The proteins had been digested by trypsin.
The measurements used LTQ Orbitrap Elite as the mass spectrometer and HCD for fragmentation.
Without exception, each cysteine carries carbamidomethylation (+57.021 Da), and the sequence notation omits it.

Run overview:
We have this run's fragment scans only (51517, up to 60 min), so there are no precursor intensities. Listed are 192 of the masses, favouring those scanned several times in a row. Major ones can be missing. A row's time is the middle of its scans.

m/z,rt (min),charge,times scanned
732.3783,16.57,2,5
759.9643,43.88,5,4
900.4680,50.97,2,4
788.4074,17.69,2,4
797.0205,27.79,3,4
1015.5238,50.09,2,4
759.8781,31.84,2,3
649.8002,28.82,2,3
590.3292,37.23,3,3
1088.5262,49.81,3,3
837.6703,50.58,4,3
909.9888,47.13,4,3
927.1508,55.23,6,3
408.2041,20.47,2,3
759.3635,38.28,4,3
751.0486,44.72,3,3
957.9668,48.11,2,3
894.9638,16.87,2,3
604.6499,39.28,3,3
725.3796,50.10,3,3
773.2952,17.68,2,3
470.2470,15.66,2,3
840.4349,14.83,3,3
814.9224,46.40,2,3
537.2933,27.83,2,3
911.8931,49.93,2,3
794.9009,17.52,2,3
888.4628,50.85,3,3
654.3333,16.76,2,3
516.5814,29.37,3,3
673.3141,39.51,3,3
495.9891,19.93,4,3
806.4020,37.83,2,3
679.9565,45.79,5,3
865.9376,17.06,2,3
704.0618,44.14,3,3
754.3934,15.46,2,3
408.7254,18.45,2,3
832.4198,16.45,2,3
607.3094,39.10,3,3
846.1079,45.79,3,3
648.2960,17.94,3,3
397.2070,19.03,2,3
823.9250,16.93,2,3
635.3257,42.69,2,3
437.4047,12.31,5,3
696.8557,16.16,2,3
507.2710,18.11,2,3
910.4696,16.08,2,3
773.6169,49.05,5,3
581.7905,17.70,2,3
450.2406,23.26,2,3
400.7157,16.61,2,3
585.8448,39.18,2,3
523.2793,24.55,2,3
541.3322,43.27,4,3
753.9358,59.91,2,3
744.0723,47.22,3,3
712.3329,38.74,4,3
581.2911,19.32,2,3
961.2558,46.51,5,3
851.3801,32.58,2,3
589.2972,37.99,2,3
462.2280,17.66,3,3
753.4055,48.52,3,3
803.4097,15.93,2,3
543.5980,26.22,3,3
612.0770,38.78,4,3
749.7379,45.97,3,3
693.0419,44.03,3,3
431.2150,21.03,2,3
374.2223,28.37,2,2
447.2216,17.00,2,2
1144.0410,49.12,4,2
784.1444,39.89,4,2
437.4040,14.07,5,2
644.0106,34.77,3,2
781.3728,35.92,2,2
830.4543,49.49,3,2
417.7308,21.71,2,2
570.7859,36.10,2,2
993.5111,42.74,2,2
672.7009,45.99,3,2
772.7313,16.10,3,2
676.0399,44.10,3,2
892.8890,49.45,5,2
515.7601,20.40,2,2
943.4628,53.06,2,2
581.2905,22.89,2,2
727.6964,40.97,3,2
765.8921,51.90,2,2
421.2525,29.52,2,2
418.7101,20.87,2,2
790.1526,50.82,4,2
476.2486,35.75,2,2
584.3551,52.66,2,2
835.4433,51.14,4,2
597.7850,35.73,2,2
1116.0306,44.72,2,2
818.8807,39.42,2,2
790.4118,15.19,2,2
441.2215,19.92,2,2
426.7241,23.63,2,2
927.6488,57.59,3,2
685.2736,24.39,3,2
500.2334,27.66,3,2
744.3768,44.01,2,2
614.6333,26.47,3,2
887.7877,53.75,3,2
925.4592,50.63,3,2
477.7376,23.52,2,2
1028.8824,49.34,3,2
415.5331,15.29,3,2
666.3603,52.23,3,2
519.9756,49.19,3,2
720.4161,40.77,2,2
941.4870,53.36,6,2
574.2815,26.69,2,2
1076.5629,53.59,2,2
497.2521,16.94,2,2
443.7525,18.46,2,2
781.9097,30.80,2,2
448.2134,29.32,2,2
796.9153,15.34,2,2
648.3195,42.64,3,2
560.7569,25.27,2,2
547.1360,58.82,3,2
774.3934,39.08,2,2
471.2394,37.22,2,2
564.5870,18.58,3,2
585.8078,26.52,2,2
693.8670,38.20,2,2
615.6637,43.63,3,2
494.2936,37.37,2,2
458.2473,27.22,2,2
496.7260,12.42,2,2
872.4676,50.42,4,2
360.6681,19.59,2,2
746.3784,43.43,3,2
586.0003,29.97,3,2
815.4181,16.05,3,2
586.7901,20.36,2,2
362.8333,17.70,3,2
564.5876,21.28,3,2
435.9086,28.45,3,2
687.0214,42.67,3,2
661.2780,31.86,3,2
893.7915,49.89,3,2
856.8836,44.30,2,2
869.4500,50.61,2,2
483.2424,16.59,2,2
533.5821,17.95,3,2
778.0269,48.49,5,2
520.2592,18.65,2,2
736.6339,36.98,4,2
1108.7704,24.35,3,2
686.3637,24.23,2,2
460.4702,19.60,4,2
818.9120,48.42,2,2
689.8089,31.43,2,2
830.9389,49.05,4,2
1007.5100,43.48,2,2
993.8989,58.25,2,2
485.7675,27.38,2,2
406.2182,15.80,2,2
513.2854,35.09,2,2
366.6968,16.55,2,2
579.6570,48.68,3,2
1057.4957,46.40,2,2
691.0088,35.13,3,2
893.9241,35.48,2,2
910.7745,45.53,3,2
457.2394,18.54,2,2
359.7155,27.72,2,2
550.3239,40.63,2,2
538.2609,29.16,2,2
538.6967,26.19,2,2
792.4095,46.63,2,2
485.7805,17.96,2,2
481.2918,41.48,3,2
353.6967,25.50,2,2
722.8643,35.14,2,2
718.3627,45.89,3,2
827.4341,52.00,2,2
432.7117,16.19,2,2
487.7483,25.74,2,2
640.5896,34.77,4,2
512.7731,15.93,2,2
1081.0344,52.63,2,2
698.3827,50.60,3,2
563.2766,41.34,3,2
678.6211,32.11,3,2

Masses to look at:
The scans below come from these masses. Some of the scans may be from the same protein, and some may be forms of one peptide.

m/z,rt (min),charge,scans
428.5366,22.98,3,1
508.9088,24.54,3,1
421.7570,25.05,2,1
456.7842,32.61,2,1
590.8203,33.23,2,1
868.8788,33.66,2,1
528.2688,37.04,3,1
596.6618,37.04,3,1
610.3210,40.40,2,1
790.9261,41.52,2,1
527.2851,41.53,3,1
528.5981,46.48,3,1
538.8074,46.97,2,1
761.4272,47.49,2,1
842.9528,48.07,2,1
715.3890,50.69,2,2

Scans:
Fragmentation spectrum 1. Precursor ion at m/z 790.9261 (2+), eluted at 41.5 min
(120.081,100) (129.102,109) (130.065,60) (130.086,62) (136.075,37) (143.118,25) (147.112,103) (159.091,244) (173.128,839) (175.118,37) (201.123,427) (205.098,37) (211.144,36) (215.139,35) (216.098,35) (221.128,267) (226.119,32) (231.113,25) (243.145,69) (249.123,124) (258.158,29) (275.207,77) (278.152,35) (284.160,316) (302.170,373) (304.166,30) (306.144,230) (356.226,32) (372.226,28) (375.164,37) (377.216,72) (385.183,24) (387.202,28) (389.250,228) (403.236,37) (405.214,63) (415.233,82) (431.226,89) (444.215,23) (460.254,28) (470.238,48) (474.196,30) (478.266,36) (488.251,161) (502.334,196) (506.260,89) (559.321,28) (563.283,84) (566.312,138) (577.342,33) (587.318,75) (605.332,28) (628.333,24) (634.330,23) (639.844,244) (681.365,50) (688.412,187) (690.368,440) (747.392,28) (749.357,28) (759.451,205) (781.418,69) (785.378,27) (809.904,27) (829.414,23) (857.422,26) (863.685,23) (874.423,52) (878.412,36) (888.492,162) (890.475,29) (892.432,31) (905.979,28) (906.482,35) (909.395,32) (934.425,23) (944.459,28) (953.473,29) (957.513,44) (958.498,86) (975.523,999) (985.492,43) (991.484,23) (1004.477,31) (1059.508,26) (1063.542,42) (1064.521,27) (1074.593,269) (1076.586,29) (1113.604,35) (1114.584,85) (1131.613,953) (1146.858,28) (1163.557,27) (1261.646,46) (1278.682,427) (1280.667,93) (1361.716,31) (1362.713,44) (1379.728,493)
Peptide: SITFGVSEAWLNKK with an M+1 precursor
Chance of being right: 0.99
Labelled peaks:
120.081  imm. F
129.102  y1-H2O
130.086  y1-NH3
147.112  y1
159.091  imm. W
173.128  a2
201.123  b2
205.098  int. FG
215.139  int. IT
221.128  int. TF-CO
231.113  int. TF-H2O
243.145  int. NK
249.123  int. TF
275.207  y2
284.160  b3-H2O
302.170  b3
304.166  int. FGV
306.144  int. TFG
356.226  int. LNK
372.226  y3-NH3
389.250  y3
405.214  int. TFGV
431.226  b4-H2O
474.196  int. SEAW
478.266  a5
488.251  b5-H2O
502.334  y4
506.260  b5
566.312  y10++
587.318  b6-H2O
605.332  b6
639.844  y11++
681.365  y12-H2O++
688.412  y5
690.368  y12++
759.451  y6
781.418  p-H2O++
874.423  b9-H2O
888.492  y7
892.432  b9
957.513  y8-H2O
958.498  y8-NH3
975.523  y8
1074.593  y9
1113.604  y10-H2O
1114.584  y10-NH3
1131.613  y10
1261.646  y11-NH3
1278.682  y11
1361.716  y12-H2O
1362.713  y12-NH3
1379.728  y12

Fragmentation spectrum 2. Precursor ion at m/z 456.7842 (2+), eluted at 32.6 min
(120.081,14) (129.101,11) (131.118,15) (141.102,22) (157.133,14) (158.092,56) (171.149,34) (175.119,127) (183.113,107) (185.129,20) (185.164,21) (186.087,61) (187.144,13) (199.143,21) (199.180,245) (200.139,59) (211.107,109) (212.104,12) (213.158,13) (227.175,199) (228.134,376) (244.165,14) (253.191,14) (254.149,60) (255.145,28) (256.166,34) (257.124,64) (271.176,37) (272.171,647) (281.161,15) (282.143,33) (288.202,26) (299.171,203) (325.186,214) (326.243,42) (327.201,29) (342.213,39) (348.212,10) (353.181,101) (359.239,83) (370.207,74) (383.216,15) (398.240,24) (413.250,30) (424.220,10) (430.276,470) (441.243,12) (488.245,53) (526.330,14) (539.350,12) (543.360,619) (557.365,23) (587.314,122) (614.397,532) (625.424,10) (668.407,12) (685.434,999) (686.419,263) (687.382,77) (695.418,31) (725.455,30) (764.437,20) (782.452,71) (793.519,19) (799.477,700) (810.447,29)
Peptide: INAAIAAIR
Chance of being right: 0.99
Labelled peaks:
157.133  int. AI-CO
158.092  y1-NH3
175.119  y1
185.129  int. AI
186.087  int. NA
200.139  a2
211.107  b2-NH3
228.134  b2
256.166  int. AAI
257.124  int. NAA
271.176  a3
281.161  b3-H2O
282.143  b3-NH3
288.202  y2
299.171  b3
327.201  int. AAIA
342.213  y3-NH3
353.181  b4-NH3
359.239  y3
370.207  b4
413.250  y4-NH3
430.276  y4
526.330  y5-NH3
543.360  y5
614.397  y6
668.407  y7-NH3
685.434  y7
782.452  y8-NH3
799.477  y8

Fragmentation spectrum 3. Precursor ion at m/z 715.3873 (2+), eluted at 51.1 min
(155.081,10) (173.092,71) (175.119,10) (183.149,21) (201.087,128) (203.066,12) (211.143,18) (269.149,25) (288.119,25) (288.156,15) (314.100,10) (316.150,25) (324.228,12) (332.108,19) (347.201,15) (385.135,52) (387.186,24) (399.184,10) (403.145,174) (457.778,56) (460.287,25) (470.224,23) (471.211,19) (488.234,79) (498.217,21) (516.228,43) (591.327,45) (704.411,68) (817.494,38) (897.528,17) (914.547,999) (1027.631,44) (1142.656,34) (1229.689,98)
Peptide: AESDIPILMLTAR
Chance of being right: 0.99
Labelled peaks:
173.092  a2
175.119  y1
183.149  int. IP-CO
201.087  b2
203.066  int. SD
211.143  int. IP
288.119  b3
314.100  int. ESD-H2O
316.150  int. SDI
324.228  int. IPI
332.108  int. ESD
347.201  y3
385.135  b4-H2O
403.145  b4
457.778  y8++
460.287  y4
488.234  a5
498.217  b5-H2O
516.228  b5
591.327  y5
704.411  y6
817.494  y7
897.528  y8-NH3
914.547  y8
1027.631  y9
1142.656  y10
1229.689  y11

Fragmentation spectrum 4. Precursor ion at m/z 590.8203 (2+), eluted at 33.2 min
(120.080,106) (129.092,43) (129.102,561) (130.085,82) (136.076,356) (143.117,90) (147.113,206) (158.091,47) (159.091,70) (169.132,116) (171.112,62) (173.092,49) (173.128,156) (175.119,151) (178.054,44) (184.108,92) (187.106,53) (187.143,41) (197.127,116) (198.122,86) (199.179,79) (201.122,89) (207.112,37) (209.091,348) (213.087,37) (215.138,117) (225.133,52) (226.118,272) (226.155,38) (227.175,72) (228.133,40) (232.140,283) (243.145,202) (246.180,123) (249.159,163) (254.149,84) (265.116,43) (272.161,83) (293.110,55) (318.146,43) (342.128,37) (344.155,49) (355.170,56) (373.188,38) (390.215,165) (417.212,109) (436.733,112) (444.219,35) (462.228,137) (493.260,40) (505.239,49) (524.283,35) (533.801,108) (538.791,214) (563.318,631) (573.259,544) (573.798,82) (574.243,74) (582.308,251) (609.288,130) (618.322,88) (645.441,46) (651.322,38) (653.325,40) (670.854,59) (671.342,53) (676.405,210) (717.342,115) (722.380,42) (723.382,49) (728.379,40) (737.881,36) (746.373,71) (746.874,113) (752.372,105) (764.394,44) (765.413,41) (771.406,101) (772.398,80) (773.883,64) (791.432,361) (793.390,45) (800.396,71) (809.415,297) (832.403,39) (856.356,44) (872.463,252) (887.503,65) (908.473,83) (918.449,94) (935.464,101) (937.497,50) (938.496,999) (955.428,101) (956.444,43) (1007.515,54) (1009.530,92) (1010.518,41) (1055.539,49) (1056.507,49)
Peptide: NKFDIPGYVK
Chance of being right: 0.99
Labelled peaks:
120.080  imm. F
129.102  y1-H2O
130.085  y1-NH3
136.076  imm. Y
147.113  y1
225.133  b2-H2O
226.118  b2-NH3
243.145  b2
246.180  y2
318.146  int. PGY
373.188  b3-NH3
390.215  b3
417.212  int. PGYV
505.239  b4
533.801  y9++
563.318  y5
582.308  p-NH3++
618.322  b5
676.405  y6
772.398  b7
791.432  y7
918.449  b8-NH3
935.464  b8
938.496  y8

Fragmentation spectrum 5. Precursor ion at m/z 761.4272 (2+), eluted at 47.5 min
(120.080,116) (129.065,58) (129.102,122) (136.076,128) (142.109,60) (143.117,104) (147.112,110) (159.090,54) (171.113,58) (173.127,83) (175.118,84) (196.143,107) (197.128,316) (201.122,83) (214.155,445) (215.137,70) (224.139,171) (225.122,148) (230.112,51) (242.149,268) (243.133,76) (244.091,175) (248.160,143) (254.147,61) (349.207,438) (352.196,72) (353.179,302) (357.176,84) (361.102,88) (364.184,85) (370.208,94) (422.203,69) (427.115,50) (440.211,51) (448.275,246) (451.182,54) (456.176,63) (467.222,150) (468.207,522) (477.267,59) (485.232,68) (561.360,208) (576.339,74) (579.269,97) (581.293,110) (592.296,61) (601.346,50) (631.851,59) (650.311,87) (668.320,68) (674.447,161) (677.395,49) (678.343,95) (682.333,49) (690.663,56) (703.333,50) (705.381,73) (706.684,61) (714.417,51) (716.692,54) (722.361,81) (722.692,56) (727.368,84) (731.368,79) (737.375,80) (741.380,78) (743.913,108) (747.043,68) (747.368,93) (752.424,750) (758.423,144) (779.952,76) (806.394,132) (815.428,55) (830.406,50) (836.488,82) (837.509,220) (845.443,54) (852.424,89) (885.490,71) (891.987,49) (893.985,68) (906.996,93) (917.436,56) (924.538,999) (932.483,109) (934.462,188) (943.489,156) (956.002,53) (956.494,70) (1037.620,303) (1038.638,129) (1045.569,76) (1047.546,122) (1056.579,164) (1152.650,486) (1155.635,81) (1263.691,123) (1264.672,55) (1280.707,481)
Peptide: QLQDISYLLVTTK
Chance of being right: 0.99
Labelled peaks:
129.102  y1-H2O
136.076  imm. Y
147.112  y1
173.127  int. IS-CO
201.122  int. IS
214.155  a2
224.139  b2-H2O
225.122  b2-NH3
242.149  b2
244.091  int. QD
248.160  y2
349.207  y3
352.196  b3-H2O
353.179  b3-NH3
357.176  int. LQD
364.184  int. ISY
370.208  b3
448.275  y4
467.222  b4-H2O
468.207  b4-NH3
477.267  int. ISYL
485.232  b4
561.360  y5
581.293  b5-NH3
631.851  y11-H2O++
668.320  b6-NH3
674.447  y6
752.424  p-H2O++
830.406  b7-H2O
837.509  y7
924.538  y8
943.489  b8-H2O
1037.620  y9
1056.579  b9-H2O
1152.650  y10
1155.635  b10-H2O
1263.691  y11-NH3
1280.707  y11

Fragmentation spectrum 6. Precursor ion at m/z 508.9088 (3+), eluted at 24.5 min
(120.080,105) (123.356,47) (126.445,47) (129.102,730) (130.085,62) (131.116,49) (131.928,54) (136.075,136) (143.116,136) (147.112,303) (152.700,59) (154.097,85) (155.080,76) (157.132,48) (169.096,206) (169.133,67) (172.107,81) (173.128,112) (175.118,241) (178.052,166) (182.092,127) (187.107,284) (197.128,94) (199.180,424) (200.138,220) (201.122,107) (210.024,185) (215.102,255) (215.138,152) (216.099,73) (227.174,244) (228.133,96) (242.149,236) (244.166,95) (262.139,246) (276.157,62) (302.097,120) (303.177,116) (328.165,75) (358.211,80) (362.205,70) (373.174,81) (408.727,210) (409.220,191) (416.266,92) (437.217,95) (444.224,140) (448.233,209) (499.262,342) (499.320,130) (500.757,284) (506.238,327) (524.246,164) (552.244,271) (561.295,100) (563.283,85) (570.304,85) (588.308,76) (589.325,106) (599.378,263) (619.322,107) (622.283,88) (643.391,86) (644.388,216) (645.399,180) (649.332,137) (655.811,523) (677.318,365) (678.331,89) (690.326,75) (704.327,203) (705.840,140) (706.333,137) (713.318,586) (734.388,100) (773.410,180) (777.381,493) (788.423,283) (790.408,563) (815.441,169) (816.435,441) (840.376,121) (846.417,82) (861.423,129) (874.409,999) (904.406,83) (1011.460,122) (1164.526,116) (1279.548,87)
Peptide: VDGELHPSEAVEDK
Chance of being right: 0.99
Labelled peaks:
129.102  y1-H2O
130.085  y1-NH3
147.112  y1
187.107  a2
215.102  b2
262.139  y2
302.097  int. DGE
373.174  y3-H2O
506.238  y9++
655.811  y12++
690.326  y6
713.318  y13++
874.409  y8
1011.460  y9

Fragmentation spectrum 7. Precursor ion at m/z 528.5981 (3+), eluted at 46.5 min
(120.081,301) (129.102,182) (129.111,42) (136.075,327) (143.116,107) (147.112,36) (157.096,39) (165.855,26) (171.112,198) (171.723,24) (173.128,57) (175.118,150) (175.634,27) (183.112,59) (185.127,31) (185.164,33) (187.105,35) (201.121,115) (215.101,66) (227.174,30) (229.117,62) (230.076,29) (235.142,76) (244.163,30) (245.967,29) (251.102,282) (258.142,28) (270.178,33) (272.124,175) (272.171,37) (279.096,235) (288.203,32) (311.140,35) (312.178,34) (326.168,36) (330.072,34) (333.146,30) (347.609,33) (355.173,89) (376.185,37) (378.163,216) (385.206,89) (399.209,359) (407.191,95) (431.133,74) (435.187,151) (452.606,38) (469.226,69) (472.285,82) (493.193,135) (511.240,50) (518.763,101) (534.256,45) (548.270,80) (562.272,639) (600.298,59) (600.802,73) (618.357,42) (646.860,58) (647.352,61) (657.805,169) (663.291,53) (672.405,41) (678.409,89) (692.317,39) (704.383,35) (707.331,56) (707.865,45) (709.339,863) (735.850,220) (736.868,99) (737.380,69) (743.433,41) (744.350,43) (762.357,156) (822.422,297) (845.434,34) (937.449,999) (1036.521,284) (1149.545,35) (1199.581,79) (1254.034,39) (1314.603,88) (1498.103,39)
Peptide: LGVDYVDIFYSHR
Chance of being right: 0.99
Labelled peaks:
120.081  imm. F
129.102  int. GV-CO
136.075  imm. Y
143.116  a2
157.096  int. GV
171.112  b2
175.118  y1
201.121  int. DI-CO
215.101  int. VD
229.117  int. DI
251.102  int. YS
270.178  b3
272.124  int. GVD
279.096  int. DY
311.140  int. FY
312.178  y2
355.173  y5++
376.185  int. DIF
378.163  int. VDY
385.206  b4
399.209  y3
435.187  int. GVDY
469.226  y7++
493.193  int. DYVD
518.763  y8++
548.270  b5
562.272  y4
600.298  y9++
600.802  y9++ iso1
657.805  y10++
692.317  y5-NH3
707.331  y11++
709.339  y5
735.850  y12++
744.350  b7-H2O
762.357  b7
822.422  y6
937.449  y7
1036.521  y8
1199.581  y9
1314.603  y10

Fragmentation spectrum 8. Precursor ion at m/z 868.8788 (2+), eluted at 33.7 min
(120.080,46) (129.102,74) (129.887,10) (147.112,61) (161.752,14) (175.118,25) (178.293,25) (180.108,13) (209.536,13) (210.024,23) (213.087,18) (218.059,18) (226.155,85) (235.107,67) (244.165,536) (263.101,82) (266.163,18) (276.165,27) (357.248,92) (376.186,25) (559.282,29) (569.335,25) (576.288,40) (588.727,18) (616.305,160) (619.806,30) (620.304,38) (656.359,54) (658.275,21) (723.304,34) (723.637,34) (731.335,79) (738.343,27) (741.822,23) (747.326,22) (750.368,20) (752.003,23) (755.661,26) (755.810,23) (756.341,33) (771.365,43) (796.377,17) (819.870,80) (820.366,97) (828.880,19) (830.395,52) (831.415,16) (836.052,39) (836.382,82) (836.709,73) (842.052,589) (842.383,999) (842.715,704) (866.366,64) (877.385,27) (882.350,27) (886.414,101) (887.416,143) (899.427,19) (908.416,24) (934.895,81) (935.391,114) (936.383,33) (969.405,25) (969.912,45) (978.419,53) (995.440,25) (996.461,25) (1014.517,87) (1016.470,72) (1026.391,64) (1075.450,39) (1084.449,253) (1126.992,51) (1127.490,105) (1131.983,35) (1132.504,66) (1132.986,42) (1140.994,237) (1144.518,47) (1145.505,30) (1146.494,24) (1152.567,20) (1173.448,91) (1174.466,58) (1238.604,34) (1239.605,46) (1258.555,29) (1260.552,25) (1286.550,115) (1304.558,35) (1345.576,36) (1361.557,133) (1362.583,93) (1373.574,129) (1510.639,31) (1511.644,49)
Peptide: DFIGCQEGVDGPGETR
Chance of being right: 0.99
Labelled peaks:
120.080  imm. F
175.118  y1
235.107  a2
263.101  b2
276.165  y2
376.186  b3
559.282  y5
616.305  y6
731.335  y7
830.395  y8
887.416  y9
1016.470  y10
1127.490  y11-NH3
1144.518  y11
1286.550  y12-H2O
1304.558  y12
1361.557  y13

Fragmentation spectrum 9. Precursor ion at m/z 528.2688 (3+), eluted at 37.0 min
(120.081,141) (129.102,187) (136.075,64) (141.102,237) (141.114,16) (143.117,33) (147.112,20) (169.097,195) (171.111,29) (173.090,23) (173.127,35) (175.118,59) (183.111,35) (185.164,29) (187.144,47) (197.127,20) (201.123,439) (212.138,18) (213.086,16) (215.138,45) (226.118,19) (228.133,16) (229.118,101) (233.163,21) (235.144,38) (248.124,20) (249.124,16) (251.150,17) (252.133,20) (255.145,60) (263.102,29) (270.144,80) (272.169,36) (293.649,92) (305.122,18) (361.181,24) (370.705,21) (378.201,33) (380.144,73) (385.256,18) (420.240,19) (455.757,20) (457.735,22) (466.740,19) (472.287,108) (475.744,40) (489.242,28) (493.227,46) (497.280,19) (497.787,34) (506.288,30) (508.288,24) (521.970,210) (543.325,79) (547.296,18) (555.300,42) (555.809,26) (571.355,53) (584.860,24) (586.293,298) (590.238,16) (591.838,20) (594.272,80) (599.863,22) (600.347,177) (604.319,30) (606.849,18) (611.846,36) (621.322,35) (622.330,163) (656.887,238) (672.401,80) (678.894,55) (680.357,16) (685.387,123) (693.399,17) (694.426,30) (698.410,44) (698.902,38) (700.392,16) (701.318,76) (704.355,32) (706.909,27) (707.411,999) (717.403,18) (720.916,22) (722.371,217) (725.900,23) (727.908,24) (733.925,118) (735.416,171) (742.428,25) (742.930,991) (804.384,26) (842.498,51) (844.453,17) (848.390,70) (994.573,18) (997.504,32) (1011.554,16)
Peptide: HLGTVGGLFDPQGER
Chance of being right: 0.99
Labelled peaks:
120.081  imm. F
175.118  y1
251.150  b2
293.649  y5++
361.181  y3
489.242  y4
508.288  b5
547.296  b6-H2O
586.293  y5
604.319  b7-H2O
622.330  b7
701.318  y6
717.403  b8-H2O
735.416  b8
848.390  y7
997.504  b10

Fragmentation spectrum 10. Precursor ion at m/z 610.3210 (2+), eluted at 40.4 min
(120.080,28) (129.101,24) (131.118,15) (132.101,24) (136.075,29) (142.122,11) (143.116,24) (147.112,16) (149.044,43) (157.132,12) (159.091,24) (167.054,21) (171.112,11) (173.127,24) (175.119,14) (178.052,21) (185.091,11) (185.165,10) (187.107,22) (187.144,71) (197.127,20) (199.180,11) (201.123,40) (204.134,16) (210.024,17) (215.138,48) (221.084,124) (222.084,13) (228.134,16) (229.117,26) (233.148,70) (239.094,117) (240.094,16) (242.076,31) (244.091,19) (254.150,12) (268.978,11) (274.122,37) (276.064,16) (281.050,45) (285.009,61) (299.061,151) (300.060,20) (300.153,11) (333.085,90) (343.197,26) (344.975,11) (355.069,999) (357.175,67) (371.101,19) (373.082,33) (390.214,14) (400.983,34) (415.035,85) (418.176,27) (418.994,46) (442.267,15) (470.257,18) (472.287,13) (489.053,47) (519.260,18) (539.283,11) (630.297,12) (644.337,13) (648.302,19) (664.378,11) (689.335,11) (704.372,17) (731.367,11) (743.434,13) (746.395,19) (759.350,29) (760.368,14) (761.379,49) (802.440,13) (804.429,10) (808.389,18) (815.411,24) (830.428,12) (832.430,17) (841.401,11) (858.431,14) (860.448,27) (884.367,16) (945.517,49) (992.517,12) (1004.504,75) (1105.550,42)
Peptide: LCLQNSLWGK with an M+1 precursor
Chance of being right: 0.90
Labelled peaks:
129.101  y1-H2O
147.112  y1
159.091  imm. W
187.107  y2-NH3
204.134  y2
274.122  b2
390.214  y3
704.372  y6
815.411  y7-NH3
832.430  y7
945.517  y8
1105.550  y9

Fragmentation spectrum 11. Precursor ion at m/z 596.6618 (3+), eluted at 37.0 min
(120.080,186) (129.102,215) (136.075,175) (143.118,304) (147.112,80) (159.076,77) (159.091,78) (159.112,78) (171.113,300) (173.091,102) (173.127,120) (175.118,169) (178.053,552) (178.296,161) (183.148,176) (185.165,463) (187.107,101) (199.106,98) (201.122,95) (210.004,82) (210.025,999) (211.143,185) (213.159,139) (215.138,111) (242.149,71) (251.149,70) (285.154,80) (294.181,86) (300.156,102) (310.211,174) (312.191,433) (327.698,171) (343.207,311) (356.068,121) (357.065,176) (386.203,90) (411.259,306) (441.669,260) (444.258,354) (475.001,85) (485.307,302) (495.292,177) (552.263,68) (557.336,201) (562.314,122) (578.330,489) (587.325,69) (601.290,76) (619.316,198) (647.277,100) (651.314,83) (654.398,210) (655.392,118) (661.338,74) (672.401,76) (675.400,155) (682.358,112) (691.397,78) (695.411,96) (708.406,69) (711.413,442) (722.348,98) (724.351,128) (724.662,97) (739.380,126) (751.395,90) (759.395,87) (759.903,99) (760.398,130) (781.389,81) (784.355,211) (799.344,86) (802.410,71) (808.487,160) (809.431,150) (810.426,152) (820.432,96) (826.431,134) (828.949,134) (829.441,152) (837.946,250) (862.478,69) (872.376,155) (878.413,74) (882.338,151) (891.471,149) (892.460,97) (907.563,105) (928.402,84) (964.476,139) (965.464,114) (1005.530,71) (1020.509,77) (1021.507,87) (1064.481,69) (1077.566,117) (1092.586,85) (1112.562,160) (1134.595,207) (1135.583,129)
Peptide: LGVGVHLGQTDGPLTPAR
Chance of being right: 0.99
Labelled peaks:
143.118  a2
171.113  b2
175.118  y1
294.181  int. PLT-H2O
312.191  int. PLT
327.698  y6++
343.207  y3
444.258  y4
557.336  y5
654.398  y6
711.413  y7
751.395  y15-NH3++
759.903  y15++
809.431  y16++
826.431  y8
828.949  y17-H2O++
829.441  y17-NH3++
837.946  y17++
1077.566  b11
1112.562  y11
1134.595  b12

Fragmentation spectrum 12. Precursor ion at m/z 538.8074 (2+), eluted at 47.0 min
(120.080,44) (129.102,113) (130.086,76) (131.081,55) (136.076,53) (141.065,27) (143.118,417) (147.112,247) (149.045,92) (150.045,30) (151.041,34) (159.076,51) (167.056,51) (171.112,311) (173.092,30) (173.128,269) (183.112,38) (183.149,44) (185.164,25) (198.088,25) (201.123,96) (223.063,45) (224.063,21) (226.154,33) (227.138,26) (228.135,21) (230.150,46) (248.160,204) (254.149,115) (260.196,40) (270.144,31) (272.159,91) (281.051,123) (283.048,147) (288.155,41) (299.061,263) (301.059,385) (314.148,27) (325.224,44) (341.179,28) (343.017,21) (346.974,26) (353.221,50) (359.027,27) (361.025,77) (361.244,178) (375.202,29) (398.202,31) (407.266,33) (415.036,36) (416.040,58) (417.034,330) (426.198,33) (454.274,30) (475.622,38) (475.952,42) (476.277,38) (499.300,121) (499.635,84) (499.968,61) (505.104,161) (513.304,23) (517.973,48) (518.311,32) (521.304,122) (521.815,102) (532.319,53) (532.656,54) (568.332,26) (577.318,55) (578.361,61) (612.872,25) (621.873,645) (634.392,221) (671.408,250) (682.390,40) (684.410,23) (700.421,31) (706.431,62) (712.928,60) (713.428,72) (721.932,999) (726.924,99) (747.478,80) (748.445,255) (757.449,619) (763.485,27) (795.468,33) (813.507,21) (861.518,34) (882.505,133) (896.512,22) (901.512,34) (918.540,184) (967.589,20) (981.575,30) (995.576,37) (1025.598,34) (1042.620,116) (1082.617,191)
Peptide: GTGNLLNFLK
Chance of being right: 0.90
Labelled peaks:
120.080  imm. F
129.102  y1-H2O
130.086  y1-NH3
131.081  a2
141.065  b2-H2O
147.112  y1
159.076  b2
198.088  b3-H2O
260.196  y2
407.266  y3
426.198  b5-NH3
521.304  y4
634.392  y5
747.478  y6
861.518  y7
901.512  y8-NH3
918.540  y8

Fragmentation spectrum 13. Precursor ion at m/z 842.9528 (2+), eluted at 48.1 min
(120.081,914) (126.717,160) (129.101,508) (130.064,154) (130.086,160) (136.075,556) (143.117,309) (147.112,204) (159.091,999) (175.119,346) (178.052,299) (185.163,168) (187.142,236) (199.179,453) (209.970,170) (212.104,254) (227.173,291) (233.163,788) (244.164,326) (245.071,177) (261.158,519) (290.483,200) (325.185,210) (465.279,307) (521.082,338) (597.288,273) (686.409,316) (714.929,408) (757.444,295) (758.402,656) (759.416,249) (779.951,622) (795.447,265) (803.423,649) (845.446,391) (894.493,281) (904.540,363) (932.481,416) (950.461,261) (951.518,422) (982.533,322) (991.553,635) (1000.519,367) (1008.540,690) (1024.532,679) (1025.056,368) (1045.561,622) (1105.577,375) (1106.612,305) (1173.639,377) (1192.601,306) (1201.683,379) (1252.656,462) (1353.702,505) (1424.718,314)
Peptide: FLATFNSFAIQGQIK
Chance of being right: 0.99
Labelled peaks:
120.081  imm. F
129.101  y1-H2O
130.086  y1-NH3
147.112  y1
233.163  a2
261.158  b2
686.409  y6
757.444  y7
904.540  y8
991.553  y9
1105.577  y10
1252.656  y11
1353.702  y12
1424.718  y13

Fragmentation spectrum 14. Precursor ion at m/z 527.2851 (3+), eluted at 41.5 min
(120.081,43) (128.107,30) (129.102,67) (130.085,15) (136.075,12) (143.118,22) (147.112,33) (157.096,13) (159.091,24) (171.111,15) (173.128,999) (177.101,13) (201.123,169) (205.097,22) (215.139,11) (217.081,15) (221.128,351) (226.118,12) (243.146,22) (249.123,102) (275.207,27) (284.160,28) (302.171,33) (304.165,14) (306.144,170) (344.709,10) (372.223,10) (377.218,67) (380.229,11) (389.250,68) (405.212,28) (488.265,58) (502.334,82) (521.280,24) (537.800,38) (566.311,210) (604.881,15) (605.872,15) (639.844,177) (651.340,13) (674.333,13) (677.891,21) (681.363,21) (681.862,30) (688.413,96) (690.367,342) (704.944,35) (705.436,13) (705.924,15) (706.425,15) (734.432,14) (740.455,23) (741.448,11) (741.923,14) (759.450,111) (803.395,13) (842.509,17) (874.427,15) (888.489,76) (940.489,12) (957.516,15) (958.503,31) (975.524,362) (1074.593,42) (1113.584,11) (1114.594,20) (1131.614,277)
Peptide: SITFGVSEAWLNKK
Chance of being right: 0.99
Labelled peaks:
120.081  imm. F
129.102  y1-H2O
130.085  y1-NH3
147.112  y1
157.096  int. GV
159.091  imm. W
173.128  a2
177.101  int. FG-CO
201.123  b2
205.097  int. FG
215.139  int. IT
217.081  int. SE
221.128  int. TF-CO
243.146  int. NK
249.123  int. TF
275.207  y2
284.160  b3-H2O
302.171  b3
304.165  int. FGV
306.144  int. TFG
344.709  y5++
372.223  y3-NH3
380.229  y6++
389.250  y3
405.212  int. TFGV
488.265  y8++
502.334  y4
521.280  p-H2O+++
537.800  y9++
566.311  y10++
639.844  y11++
681.363  y12-H2O++
681.862  y12-H2O++ iso1
688.413  y5
690.367  y12++
759.450  y6
803.395  b8-H2O
874.427  b9-H2O
888.489  y7
957.516  y8-H2O
958.503  y8-NH3
975.524  y8
1074.593  y9
1114.594  y10-NH3
1131.614  y10

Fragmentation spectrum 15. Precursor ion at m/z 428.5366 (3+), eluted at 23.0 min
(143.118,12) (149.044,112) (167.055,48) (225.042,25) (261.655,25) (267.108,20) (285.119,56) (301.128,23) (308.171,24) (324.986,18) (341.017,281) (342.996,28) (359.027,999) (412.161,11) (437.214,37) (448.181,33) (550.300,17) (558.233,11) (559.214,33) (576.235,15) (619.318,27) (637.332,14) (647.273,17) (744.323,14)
Peptide: AVHELSAQYHE
Chance of being right: 0.99
Labelled peaks:
143.118  a2
267.108  y2-H2O
285.119  y2
308.171  b3
437.214  b4
448.181  y3
550.300  b5
558.233  y4-H2O
559.214  y4-NH3
576.235  y4
619.318  b6-H2O
637.332  b6
647.273  y5

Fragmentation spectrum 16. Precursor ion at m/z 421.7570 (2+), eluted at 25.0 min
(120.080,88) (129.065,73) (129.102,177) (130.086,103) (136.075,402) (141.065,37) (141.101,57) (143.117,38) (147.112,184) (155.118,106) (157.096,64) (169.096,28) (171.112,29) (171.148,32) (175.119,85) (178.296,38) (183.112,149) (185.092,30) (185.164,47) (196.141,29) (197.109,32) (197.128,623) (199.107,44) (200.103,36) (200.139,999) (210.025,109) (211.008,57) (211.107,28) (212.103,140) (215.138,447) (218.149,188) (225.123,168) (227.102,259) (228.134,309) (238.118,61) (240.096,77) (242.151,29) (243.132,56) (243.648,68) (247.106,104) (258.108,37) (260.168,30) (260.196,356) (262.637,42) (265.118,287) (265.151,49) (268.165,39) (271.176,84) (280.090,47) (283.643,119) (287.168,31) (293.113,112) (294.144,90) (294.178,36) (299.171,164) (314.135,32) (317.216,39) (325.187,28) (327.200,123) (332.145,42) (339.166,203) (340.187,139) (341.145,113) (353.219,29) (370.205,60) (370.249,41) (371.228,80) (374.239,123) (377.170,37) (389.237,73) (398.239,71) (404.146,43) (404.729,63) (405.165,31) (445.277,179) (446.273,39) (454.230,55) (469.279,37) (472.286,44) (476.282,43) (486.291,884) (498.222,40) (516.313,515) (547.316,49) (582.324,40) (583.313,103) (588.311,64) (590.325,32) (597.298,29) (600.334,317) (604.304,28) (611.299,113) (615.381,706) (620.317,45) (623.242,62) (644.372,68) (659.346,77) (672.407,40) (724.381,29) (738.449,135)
Peptide: NLVAAGVAK
Chance of being right: 0.95
Labelled peaks:
129.102  y1-H2O
130.086  y1-NH3
147.112  y1
200.103  int. AAG
200.139  a2
211.107  b2-NH3
218.149  y2
228.134  b2
242.151  int. VAA
299.171  int. VAAG
317.216  y3
327.200  b3
374.239  y4
398.239  b4
445.277  y5
469.279  b5
516.313  y6
615.381  y7

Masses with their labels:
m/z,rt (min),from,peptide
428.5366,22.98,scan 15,AVHELSAQYHE
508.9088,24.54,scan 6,VDGELHPSEAVEDK
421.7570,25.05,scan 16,NLVAAGVAK
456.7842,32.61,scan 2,INAAIAAIR
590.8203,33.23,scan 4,NKFDIPGYVK
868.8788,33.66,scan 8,DFIGCQEGVDGPGETR
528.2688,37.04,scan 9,HLGTVGGLFDPQGER
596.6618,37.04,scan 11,LGVGVHLGQTDGPLTPAR
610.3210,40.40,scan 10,LCLQNSLWGK with an M+1 precursor
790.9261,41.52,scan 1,SITFGVSEAWLNKK with an M+1 precursor
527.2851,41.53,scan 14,SITFGVSEAWLNKK
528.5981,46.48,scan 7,LGVDYVDIFYSHR
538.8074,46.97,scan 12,GTGNLLNFLK
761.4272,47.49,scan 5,QLQDISYLLVTTK
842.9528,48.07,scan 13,FLATFNSFAIQGQIK
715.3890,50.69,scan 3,AESDIPILMLTAR